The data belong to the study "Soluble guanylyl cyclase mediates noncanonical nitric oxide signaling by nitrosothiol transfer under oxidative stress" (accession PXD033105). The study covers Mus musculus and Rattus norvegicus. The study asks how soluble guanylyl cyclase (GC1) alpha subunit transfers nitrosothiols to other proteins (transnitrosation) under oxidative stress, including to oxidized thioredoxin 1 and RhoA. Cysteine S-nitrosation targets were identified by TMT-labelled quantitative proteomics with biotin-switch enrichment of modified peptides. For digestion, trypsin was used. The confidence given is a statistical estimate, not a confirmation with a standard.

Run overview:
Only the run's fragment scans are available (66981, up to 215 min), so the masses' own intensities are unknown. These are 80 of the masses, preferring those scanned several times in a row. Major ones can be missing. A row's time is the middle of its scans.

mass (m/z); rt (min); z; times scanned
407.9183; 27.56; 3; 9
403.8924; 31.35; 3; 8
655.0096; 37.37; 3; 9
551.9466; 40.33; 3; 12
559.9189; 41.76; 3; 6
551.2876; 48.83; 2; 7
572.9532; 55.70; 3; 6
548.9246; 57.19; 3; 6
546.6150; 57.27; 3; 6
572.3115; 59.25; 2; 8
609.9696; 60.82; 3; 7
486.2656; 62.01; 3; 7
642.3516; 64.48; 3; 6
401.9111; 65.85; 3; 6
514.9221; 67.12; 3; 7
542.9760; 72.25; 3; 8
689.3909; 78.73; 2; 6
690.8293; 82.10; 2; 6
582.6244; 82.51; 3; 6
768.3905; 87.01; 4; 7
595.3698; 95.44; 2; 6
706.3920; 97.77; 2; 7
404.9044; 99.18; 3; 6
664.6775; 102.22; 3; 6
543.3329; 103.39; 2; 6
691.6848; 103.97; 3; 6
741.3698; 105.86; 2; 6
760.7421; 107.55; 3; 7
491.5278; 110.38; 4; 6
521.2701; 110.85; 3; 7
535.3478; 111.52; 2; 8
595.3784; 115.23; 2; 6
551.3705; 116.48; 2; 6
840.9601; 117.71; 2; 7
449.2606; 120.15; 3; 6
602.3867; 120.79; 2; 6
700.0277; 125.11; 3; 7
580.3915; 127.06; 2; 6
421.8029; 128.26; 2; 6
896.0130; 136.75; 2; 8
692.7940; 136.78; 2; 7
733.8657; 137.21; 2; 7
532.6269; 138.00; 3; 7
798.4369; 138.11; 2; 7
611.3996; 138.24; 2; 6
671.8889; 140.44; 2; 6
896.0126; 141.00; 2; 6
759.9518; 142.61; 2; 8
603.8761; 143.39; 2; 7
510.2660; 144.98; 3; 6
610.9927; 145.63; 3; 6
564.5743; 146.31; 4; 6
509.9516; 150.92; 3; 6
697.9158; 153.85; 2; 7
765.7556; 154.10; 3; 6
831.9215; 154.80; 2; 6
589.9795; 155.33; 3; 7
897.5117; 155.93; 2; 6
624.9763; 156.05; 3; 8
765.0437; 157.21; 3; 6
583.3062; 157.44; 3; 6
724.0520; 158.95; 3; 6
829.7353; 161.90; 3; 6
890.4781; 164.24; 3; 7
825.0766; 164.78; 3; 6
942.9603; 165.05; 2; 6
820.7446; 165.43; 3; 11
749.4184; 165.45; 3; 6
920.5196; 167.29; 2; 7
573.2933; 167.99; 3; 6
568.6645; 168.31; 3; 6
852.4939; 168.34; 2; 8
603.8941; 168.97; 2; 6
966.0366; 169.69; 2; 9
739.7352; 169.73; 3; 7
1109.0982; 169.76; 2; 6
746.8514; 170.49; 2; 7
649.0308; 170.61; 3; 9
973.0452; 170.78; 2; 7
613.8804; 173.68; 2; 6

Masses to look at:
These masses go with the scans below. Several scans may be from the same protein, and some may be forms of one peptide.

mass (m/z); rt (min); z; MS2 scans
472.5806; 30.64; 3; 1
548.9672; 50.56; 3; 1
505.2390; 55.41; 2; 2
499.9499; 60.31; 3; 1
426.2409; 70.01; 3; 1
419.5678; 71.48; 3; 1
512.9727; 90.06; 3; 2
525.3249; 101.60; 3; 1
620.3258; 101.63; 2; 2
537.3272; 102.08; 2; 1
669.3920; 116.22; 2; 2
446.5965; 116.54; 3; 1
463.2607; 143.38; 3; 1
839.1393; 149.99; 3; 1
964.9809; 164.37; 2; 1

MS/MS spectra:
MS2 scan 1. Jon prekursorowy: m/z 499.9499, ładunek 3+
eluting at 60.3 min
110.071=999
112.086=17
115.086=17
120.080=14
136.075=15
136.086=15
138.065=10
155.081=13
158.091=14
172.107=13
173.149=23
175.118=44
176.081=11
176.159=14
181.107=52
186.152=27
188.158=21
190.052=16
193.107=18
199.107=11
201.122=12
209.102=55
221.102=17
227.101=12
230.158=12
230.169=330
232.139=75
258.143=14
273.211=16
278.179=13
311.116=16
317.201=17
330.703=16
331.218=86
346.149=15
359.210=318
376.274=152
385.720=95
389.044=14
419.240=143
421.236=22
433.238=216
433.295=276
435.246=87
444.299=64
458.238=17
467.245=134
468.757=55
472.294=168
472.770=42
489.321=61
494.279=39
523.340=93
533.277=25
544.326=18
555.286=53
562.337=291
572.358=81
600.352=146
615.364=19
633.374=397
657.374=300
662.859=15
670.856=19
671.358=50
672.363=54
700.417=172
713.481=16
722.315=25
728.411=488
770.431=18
Best candidate: [TMT6plex]-ELQGAHAEGK[TMT6plex]
Certainty: firm
Source protein: Phosphoprotein associated with glycosphingolipid-enriched microdomains 1 (Pag1, Q9JM80, Rattus norvegicus)
Fragment ions:
110.071 Imm-H
728.411 b5
633.374 y4
230.169 tag ion
359.210 b1
657.374 b4
562.337 y3
433.295 y2
433.238 b6^2
700.417 a5
472.294 b2
376.274 y1
600.352 b3
385.720 y5^2
331.218 a1
572.358 a3
444.299 a2
468.757 b7^2
209.102 int AH
181.107 int AH-CO
494.279 p-NH3^3
533.277 b8^2
421.236 y6^2
615.364 y4-H2O
544.326 y3-H2O
770.431 y5

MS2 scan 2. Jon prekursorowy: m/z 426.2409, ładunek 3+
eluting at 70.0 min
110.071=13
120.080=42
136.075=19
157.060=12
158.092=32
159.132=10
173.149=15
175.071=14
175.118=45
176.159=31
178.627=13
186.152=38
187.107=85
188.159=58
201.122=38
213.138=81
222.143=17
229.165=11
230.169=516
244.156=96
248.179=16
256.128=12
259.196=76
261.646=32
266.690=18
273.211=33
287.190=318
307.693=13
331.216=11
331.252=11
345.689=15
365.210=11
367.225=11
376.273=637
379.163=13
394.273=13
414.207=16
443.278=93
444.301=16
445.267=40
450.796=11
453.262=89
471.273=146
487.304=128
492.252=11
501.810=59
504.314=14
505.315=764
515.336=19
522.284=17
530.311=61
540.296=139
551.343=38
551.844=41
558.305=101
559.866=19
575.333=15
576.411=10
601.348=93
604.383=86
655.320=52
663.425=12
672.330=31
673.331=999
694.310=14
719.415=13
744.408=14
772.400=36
Best candidate: [TMT6plex]-GPSSDVEK[TMT6plex]
Certainty: firm
Source protein: Vigilin (Hdlbp, Q9Z1A6, Rattus norvegicus)
Fragment ions:
673.331 b5
505.315 y2
376.273 y1
230.169 tag ion
287.190 b1
471.273 b3
540.296 b4-H2O
487.304 y2-H2O
558.305 b4
244.156 y2-H2O^2
443.278 a3
453.262 b3-H2O
604.383 y3
259.196 a1
530.311 a4
655.320 b5-H2O
772.400 b6
175.071 int SS
744.408 a6
719.415 y4
157.060 int SS-H2O

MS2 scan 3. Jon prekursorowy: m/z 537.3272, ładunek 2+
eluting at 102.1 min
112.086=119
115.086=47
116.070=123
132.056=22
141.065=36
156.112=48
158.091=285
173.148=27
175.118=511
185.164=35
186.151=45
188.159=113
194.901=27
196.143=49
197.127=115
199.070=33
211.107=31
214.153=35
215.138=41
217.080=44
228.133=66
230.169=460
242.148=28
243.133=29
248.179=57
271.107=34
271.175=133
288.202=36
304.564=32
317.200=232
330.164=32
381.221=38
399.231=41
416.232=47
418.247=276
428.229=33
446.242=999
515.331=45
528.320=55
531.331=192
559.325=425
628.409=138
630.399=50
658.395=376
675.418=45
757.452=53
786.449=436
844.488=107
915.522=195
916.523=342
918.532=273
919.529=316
Best candidate: [TMT6plex]-SEIVQLR
Certainty: firm
Source protein: Vigilin (Hdlbp, Q9Z1A6, Rattus norvegicus)
Fragment ions:
446.242 b2
175.118 y1
230.169 tag ion
786.449 b5
559.325 b3
658.395 b4
158.091 y1-NH3
418.247 a2
317.200 b1
531.331 a3
628.409 y5
271.175 y2-NH3
112.086 Imm-R-NH3
228.133 int VQ
528.320 p-H2O^2
757.452 y6
630.399 a4
515.331 y4
215.138 int EI-CO
399.231 y3-NH3
288.202 y2
214.153 int QL-CO
428.229 b2-H2O
243.133 int EI
242.148 int QL

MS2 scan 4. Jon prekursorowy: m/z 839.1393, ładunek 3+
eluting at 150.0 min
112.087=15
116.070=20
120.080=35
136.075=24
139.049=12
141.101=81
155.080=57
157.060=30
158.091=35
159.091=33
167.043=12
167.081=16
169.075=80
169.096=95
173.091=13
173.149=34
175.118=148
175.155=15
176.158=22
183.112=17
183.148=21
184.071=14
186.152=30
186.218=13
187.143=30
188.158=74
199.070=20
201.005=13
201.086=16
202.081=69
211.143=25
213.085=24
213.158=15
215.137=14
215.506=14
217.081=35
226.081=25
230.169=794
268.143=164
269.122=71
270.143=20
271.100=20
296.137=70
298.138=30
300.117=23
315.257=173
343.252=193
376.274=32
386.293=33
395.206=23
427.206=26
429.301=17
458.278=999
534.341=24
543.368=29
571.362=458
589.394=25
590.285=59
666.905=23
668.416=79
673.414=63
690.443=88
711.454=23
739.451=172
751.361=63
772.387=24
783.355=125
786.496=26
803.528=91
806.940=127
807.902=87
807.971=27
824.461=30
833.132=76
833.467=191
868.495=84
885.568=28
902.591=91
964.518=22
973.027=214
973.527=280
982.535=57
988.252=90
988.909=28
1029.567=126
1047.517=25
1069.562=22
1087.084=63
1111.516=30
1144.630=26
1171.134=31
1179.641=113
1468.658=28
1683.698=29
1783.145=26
Best candidate: [TMT6plex]-IDLPAENSNSETIVITGK[TMT6plex]R
Certainty: firm
Source protein: Vigilin (Hdlbp, Q9Z1A6, Rattus norvegicus)
Fragment ions:
458.278 b2
230.169 tag ion
571.362 b3
973.527 y16^2+i
973.027 y16^2
343.252 b1
833.467 p-NH3^3
315.257 a1
739.451 b5
175.118 y1
1029.567 y17^2
169.096 int PA
902.591 y6
803.528 y5
690.443 y4
868.495 b6
141.101 int PA-CO
668.416 b4
833.132 p-H2O^3
202.081 int NS
1087.084 y18^2
673.414 y4-NH3
982.535 b7
217.081 int SE
158.091 y1-NH3
1171.134 b18^2
298.138 int PAE
824.461 y13^2
187.143 int TI-CO
543.368 a3
885.568 y6-NH3
786.496 y5-NH3
211.143 int LP
589.394 y3
711.454 a5
666.905 y10^2
1069.562 b8
964.518 b7-H2O
183.148 int LP-CO
199.070 int SE-H2O
201.086 int AE
213.158 int IV
112.087 Imm-R-NH3
215.137 int TI
184.071 int NS-H2O
173.091 int AE-CO

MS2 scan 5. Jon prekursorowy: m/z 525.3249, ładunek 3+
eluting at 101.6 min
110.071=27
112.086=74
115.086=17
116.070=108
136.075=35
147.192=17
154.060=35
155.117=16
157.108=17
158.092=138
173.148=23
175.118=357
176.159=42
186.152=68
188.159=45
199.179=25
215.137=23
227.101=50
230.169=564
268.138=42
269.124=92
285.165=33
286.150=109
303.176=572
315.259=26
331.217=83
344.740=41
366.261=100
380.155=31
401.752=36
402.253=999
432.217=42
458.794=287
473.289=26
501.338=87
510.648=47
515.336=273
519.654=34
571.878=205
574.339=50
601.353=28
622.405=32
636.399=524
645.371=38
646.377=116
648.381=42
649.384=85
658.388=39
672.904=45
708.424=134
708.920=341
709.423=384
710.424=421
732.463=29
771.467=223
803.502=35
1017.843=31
Best candidate: [TMT6plex]-TK[TMT6plex]DLIIEQR
Certainty: firm
Source protein: Vigilin (Hdlbp, Q9Z1A6, Rattus norvegicus)
Fragment ions:
402.253 b3^2
303.176 y2
230.169 tag ion
636.399 b7^2
175.118 y1
458.794 b4^2
515.336 b5^2
771.467 y6
571.878 b6^2
158.092 y1-NH3
286.150 y2-NH3
331.217 b1
112.086 Imm-R-NH3
432.217 y3
344.740 b2^2
658.388 y5
803.502 b3
519.654 p-NH3^3
285.165 y2-H2O
473.289 int K[TMT6plex]D
157.108 y1-H2O

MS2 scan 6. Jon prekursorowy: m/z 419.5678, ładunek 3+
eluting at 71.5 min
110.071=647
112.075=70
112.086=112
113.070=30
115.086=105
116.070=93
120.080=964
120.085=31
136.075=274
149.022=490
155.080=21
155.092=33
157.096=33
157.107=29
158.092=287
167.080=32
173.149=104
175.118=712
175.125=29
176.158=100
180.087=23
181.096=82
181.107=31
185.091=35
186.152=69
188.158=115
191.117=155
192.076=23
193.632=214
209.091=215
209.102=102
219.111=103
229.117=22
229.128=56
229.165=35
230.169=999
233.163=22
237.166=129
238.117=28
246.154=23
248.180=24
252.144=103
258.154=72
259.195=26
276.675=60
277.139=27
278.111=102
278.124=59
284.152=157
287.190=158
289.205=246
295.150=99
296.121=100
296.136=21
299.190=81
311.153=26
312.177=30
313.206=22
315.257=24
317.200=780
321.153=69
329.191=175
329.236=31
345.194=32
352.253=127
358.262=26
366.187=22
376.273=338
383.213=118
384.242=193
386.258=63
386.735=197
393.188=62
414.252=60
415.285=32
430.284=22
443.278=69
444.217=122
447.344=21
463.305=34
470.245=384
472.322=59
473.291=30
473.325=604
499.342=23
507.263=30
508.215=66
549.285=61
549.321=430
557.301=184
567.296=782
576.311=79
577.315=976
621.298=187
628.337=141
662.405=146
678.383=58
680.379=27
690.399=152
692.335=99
Best candidate: [TMT6plex]-SPYLPSAHR
Certainty: firm
Source protein: Tubulin gamma-1 chain (Tubg1, P83888, Rattus norvegicus) (or a close relative)
Fragment ions:
230.169 tag ion
577.315 b3
567.296 y5
317.200 b1
175.118 y1
110.071 Imm-H
549.321 a3
470.245 y4
158.092 y1-NH3
136.075 Imm-Y
289.205 a1
284.152 y5^2
690.399 b4
662.405 a4
383.213 y3
112.086 Imm-R-NH3
209.102 int AH
295.150 y2-NH3
386.258 a2
393.188 int PSAH
549.285 y5-H2O
414.252 b2
278.124 int SAH-H2O
185.091 int PS
157.096 int PS-CO
167.080 int PS-H2O
181.107 int AH-CO
312.177 y2
157.107 y1-H2O
680.379 y6
366.187 y3-NH3
296.136 int SAH

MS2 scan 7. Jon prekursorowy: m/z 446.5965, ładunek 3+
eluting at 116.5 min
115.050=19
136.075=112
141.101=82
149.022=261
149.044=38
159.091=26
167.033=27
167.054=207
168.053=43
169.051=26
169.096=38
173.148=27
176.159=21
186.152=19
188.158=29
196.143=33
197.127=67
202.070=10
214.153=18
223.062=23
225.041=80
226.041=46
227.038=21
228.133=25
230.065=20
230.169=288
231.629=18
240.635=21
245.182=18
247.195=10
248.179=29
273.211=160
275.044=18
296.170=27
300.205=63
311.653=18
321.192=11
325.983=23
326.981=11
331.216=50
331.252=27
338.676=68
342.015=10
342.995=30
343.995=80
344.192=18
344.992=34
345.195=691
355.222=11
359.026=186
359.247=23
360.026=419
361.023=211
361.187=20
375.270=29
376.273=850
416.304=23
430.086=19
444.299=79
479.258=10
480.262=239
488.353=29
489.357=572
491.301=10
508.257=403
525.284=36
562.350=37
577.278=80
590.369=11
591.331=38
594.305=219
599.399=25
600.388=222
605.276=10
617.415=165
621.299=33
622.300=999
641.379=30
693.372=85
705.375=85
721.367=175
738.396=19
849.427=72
Best candidate: [TMT6plex]-DYNVQIK[TMT6plex]
Certainty: firm
Source protein: Vigilin (Hdlbp, Q9Z1A6, Rattus norvegicus)
Fragment ions:
622.300 b3
376.273 y1
345.195 b1
489.357 y2
508.257 b2
230.169 tag ion
480.262 a2
600.388 y3-NH3
594.305 a3
721.367 b4
617.415 y3
136.075 Imm-Y
693.372 a4
849.427 b5
228.133 int VQ
359.247 y1-NH3
245.182 y2^2
605.276 b3-NH3

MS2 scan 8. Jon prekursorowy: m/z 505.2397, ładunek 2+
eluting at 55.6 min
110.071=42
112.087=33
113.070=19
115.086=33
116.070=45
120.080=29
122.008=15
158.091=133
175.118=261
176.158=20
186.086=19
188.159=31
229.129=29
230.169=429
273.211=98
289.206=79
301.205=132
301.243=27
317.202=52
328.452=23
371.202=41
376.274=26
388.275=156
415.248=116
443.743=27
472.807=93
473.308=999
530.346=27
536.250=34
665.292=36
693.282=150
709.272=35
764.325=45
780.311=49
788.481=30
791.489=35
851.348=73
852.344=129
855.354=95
Best candidate: [TMT6plex]-ANC[Methylthio]EAAR
Certainty: good
Source protein: Vigilin (Hdlbp, Q9Z1A6, Rattus norvegicus)
Fragment ions:
230.169 tag ion
175.118 y1
693.282 b4
158.091 y1-NH3
301.205 b1
415.248 b2
273.211 a1
764.325 b5
665.292 a4
709.272 y6
536.250 a3
112.087 Imm-R-NH3
229.129 y2-NH3

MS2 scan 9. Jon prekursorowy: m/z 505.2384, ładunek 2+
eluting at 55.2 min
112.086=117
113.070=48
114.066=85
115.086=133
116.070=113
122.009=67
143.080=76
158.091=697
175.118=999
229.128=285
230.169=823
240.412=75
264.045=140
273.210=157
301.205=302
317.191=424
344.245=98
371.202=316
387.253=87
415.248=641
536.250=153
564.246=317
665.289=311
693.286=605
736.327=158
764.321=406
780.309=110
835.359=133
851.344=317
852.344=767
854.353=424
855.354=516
The same precursor as scan 8 and at about the same time. The peaks in common include that scan's b1, b2, b4, b5 and y1.
Best candidate: [TMT6plex]-ANC[Methylthio]EAAR
Certainty: firm
Source protein: Vigilin (Hdlbp, Q9Z1A6, Rattus norvegicus)
Fragment ions:
175.118 y1
230.169 tag ion
158.091 y1-NH3
415.248 b2
693.286 b4
317.191 y3
764.321 b5
564.246 b3
665.289 a4
301.205 b1
229.128 y2-NH3
736.327 a5
273.210 a1
536.250 a3
264.045 int NC[Methylthio]
115.086 int AA-CO
835.359 b6
112.086 Imm-R-NH3
387.253 a2
143.080 int AA

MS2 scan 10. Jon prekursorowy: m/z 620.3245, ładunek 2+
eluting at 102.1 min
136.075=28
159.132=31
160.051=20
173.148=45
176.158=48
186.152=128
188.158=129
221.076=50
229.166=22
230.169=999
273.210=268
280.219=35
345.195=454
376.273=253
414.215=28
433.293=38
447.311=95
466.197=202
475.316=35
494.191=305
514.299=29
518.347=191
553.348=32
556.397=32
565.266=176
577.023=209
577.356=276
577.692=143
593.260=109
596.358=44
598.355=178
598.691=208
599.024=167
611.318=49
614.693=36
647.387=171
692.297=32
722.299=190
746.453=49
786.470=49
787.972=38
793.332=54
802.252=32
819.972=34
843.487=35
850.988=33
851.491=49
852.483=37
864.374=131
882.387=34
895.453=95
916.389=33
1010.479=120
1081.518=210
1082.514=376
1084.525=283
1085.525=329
Best candidate: [TMT6plex]-DC[Methylthio]VEAAK[TMT6plex]
Certainty: firm
Source protein: Vigilin (Hdlbp, Q9Z1A6, Rattus norvegicus)
Fragment ions:
230.169 tag ion
345.195 b1
494.191 b2
376.273 y1
466.197 a2
518.347 y3
722.299 b4
565.266 a3
647.387 y4
864.374 b6
593.260 b3
895.453 y6
447.311 y2
793.332 b5
611.318 p-H2O^2
746.453 y5

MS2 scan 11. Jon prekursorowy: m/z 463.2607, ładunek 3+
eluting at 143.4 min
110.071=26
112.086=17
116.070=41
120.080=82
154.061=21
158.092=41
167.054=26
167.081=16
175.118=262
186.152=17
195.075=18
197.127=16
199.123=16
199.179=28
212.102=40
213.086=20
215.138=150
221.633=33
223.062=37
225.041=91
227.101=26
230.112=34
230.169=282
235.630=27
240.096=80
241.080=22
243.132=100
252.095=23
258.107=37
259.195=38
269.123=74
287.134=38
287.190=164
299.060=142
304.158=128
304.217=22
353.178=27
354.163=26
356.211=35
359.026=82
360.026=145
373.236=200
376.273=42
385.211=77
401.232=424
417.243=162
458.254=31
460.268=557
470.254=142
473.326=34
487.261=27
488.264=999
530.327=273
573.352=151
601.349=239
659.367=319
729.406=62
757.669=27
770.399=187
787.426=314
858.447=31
Best candidate: [TMT6plex]-GNSLQEILER
Certainty: firm
Source protein: Vigilin (Hdlbp, Q9Z1A6, Rattus norvegicus)
Fragment ions:
488.264 b3
460.268 a3
401.232 b2
659.367 y5
787.426 y6
230.169 tag ion
530.327 y4
175.118 y1
601.349 b4
373.236 a2
770.399 y6-NH3
287.190 b1
417.243 y3
573.352 a4
215.138 int EI-CO
470.254 b3-H2O
304.158 y2
243.132 int EI
240.096 int QE-H2O
385.211 y6-H2O^2
729.406 b5
158.092 y1-NH3
287.134 y2-NH3
259.195 a1
258.107 int QE
230.112 int QE-CO
858.447 b6
112.086 Imm-R-NH3

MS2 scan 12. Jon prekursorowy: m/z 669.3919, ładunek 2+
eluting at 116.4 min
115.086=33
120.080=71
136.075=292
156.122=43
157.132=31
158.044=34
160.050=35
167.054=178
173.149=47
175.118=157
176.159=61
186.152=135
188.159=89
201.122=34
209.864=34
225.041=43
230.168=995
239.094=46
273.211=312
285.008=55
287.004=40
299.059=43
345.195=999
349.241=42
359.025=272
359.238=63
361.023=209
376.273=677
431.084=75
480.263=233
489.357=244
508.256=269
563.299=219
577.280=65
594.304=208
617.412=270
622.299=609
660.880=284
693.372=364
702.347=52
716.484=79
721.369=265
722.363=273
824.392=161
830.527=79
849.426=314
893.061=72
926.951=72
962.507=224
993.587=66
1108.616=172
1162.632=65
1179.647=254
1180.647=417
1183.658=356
The same neutral mass as scan 7, in a different charge state and at about the same time. Recurring here: scan 7's b1, b2, b3, b4, b5, y1, y2 and y3.
Best candidate: [TMT6plex]-DYNVQIK[TMT6plex]
Certainty: firm
Source protein: Vigilin (Hdlbp, Q9Z1A6, Rattus norvegicus)
Fragment ions:
345.195 b1
230.168 tag ion
376.273 y1
622.299 b3
693.372 a4
849.426 b5
136.075 Imm-Y
660.880 p-NH3^2
617.412 y3
508.256 b2
721.369 b4
489.357 y2
480.263 a2
962.507 b6
594.304 a3
830.527 y5
716.484 y4
993.587 y6

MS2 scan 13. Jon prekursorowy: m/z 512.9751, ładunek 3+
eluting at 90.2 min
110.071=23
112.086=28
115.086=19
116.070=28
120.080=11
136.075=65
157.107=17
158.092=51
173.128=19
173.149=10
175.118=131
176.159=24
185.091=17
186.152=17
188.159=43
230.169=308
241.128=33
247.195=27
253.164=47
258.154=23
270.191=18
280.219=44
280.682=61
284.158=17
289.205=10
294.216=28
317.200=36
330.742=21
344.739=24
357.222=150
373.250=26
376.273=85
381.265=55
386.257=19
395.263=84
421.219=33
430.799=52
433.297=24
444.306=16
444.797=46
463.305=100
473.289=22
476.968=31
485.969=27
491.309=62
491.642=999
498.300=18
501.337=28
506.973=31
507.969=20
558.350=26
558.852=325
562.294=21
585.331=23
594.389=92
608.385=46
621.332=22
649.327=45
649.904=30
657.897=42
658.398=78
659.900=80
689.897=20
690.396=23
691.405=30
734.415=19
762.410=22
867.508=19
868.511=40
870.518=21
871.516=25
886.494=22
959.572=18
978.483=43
Best candidate: [TMT6plex]-K[TMT6plex]TTVLDVM[Oxidation]R
Certainty: firm
Source protein: Tubulin gamma-1 chain (Tubg1, P83888, Rattus norvegicus) (or a close relative)
Fragment ions:
491.642 p-CH4SO^3
558.852 b6^2
230.169 tag ion
357.222 y3-CH4SO
175.118 y1
395.263 b3^2
158.092 y1-NH3
608.385 b7^2
444.797 b4^2
649.327 y5
421.219 y3
506.973 p-H2O^3
501.337 b5^2
112.086 Imm-R-NH3
294.216 b1^2
344.739 b2^2
258.154 y2-CH4SO
585.331 y5-CH4SO
886.494 y8-CH4SO
386.257 b3-H2O^2
157.107 y1-H2O

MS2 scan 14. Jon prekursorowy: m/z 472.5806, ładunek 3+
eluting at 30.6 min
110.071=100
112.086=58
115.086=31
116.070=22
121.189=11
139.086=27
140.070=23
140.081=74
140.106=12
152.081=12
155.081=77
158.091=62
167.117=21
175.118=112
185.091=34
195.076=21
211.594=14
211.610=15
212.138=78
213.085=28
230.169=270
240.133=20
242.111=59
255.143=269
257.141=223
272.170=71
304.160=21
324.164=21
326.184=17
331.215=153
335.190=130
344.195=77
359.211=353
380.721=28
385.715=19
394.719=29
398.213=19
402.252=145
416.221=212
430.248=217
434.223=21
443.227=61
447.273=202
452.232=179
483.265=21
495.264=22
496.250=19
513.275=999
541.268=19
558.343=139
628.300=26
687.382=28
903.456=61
Best candidate: EAK[TMT6plex]ETDPGSPR
Certainty: firm
Source protein: Vigilin (Hdlbp, Q9Z1A6, Rattus norvegicus)
Fragment ions:
513.275 y5
230.169 tag ion
255.143 y2-NH3
257.141 y5^2
416.221 y4
452.232 b6^2
558.343 b3
335.190 b4-H2O^2
175.118 y1
344.195 b4^2
155.081 int PG
272.170 y2
158.091 y1-NH3
443.227 b6-H2O^2
903.456 b6
242.111 int PGS
112.086 Imm-R-NH3
185.091 int SP
394.719 b5^2
687.382 b4
213.085 int DP
628.300 y6
495.264 y5-H2O
398.213 y4-H2O
496.250 y5-NH3
385.715 b5-H2O^2

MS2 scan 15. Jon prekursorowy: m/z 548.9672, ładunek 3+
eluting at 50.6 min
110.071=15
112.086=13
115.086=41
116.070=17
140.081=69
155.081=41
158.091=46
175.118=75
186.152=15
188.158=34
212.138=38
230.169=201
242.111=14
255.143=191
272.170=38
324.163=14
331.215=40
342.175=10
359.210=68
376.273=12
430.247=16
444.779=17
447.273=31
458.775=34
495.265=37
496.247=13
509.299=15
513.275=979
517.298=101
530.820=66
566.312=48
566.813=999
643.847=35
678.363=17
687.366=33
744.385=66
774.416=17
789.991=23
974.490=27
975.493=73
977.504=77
Compared with scan 14, this peptide measures about 229.16 Da heavier. Shared peaks include scan 14's y1, y2 and y5. Moved by the same mass, divided by the ion's charge: that scan's b4^2 to 458.775, b5^2 to 509.299, b6^2 to 566.813.
Best candidate: [TMT6plex]-EAK[TMT6plex]ETDPGSPR
Certainty: firm
Source protein: Vigilin (Hdlbp, Q9Z1A6, Rattus norvegicus)
Fragment ions:
566.813 b6^2
513.275 y5
230.169 tag ion
255.143 y2-NH3
175.118 y1
359.210 b1
158.091 y1-NH3
155.081 int PG
331.215 a1
272.170 y2
495.265 y5-H2O
643.847 b8^2
458.775 b4^2
687.366 b9^2
678.363 b9-H2O^2
430.247 b2
509.299 b5^2
242.111 int PGS
112.086 Imm-R-NH3
496.247 y5-NH3
342.175 y3-NH3

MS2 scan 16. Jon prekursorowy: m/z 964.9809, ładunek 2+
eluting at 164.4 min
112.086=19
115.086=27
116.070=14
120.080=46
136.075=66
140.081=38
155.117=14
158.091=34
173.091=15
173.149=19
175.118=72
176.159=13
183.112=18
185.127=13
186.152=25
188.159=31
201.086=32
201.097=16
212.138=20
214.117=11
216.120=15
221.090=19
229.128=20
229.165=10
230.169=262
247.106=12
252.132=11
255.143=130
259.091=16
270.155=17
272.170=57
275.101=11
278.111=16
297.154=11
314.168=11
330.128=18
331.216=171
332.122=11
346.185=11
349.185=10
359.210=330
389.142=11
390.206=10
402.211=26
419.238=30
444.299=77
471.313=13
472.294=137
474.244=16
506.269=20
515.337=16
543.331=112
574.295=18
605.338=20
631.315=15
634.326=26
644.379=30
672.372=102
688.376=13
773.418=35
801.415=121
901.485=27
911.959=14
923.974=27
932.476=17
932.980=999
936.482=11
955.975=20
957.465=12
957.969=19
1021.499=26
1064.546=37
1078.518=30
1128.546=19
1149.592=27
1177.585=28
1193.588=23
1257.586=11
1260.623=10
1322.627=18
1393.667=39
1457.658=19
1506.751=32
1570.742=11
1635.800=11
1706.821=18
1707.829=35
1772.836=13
Best candidate: [TMT6plex]-EIAEEYGGVM[Oxidation]VSFPR
Certainty: firm
Source protein: Vigilin (Hdlbp, Q9Z1A6, Rattus norvegicus)
Fragment ions:
932.980 p-CH4SO^2
359.210 b1
230.169 tag ion
331.216 a1
472.294 b2
255.143 y2-NH3
801.415 b5
543.331 b3
672.372 b4
444.299 a2
175.118 y1
136.075 Imm-Y
272.170 y2
120.080 Imm-F
1393.667 y13-CH4SO
1064.546 y10-CH4SO
773.418 a5
158.091 y1-NH3
201.086 int AE
1506.751 y14-CH4SO
419.238 y3
644.379 a4
1078.518 b8
1177.585 b9
1149.592 a9
901.485 y9-CH4SO
402.211 y3-NH3
1021.499 b7
1193.588 y11-CH4SO
506.269 y4
605.338 y5
955.975 p-H2O^2
1457.658 y13
221.090 int YG
1128.546 y10
112.086 Imm-R-NH3
1322.627 y12-CH4SO
330.128 int AEE
259.091 int EE
474.244 y9-H2O^2
515.337 a3
278.111 int YGG
173.091 int AE-CO
185.127 int IA
688.376 y6-CH4SO
1570.742 y14
214.117 int GGV
1257.586 y11
314.168 int IAE
1260.623 b10-CH4SO

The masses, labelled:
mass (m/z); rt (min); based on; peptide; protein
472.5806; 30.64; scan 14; EAK[TMT6plex]ETDPGSPR; Hdlbp
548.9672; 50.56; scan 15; [TMT6plex]-EAK[TMT6plex]ETDPGSPR; Hdlbp
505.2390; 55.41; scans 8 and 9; [TMT6plex]-ANC[Methylthio]EAAR; Hdlbp
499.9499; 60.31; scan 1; [TMT6plex]-ELQGAHAEGK[TMT6plex]; Pag1
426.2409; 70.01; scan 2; [TMT6plex]-GPSSDVEK[TMT6plex]; Hdlbp
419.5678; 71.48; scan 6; [TMT6plex]-SPYLPSAHR; Tubg1 (or a close relative)
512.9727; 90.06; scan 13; [TMT6plex]-K[TMT6plex]TTVLDVM[Oxidation]R; Tubg1 (or a close relative)
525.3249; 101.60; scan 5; [TMT6plex]-TK[TMT6plex]DLIIEQR; Hdlbp
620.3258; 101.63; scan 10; [TMT6plex]-DC[Methylthio]VEAAK[TMT6plex]; Hdlbp
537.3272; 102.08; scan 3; [TMT6plex]-SEIVQLR; Hdlbp
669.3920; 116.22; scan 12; [TMT6plex]-DYNVQIK[TMT6plex]; Hdlbp
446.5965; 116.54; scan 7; [TMT6plex]-DYNVQIK[TMT6plex]; Hdlbp
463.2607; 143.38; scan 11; [TMT6plex]-GNSLQEILER; Hdlbp
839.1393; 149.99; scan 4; [TMT6plex]-IDLPAENSNSETIVITGK[TMT6plex]R; Hdlbp
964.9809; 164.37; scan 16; [TMT6plex]-EIAEEYGGVM[Oxidation]VSFPR; Hdlbp

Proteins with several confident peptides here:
- Scans 2, 3, 4, 5, 7, 8, 9, 10, 11, 12, 14, 15 and 16: 10 peptides of Vigilin (Hdlbp, Q9Z1A6, Rattus norvegicus). These scans cover residues 315-324, 509-517, 551-557, 615-640, 704-711, 825-839, 854-860, 902-908 and 936-946 of its 1268 residues.
- Scans 6 and 13: 2 peptides of Tubulin gamma-1 chain (Tubg1, P83888, Rattus norvegicus). These scans cover residues 287-295 and 364-372 of its 451 residues. Each could also come from a close relative.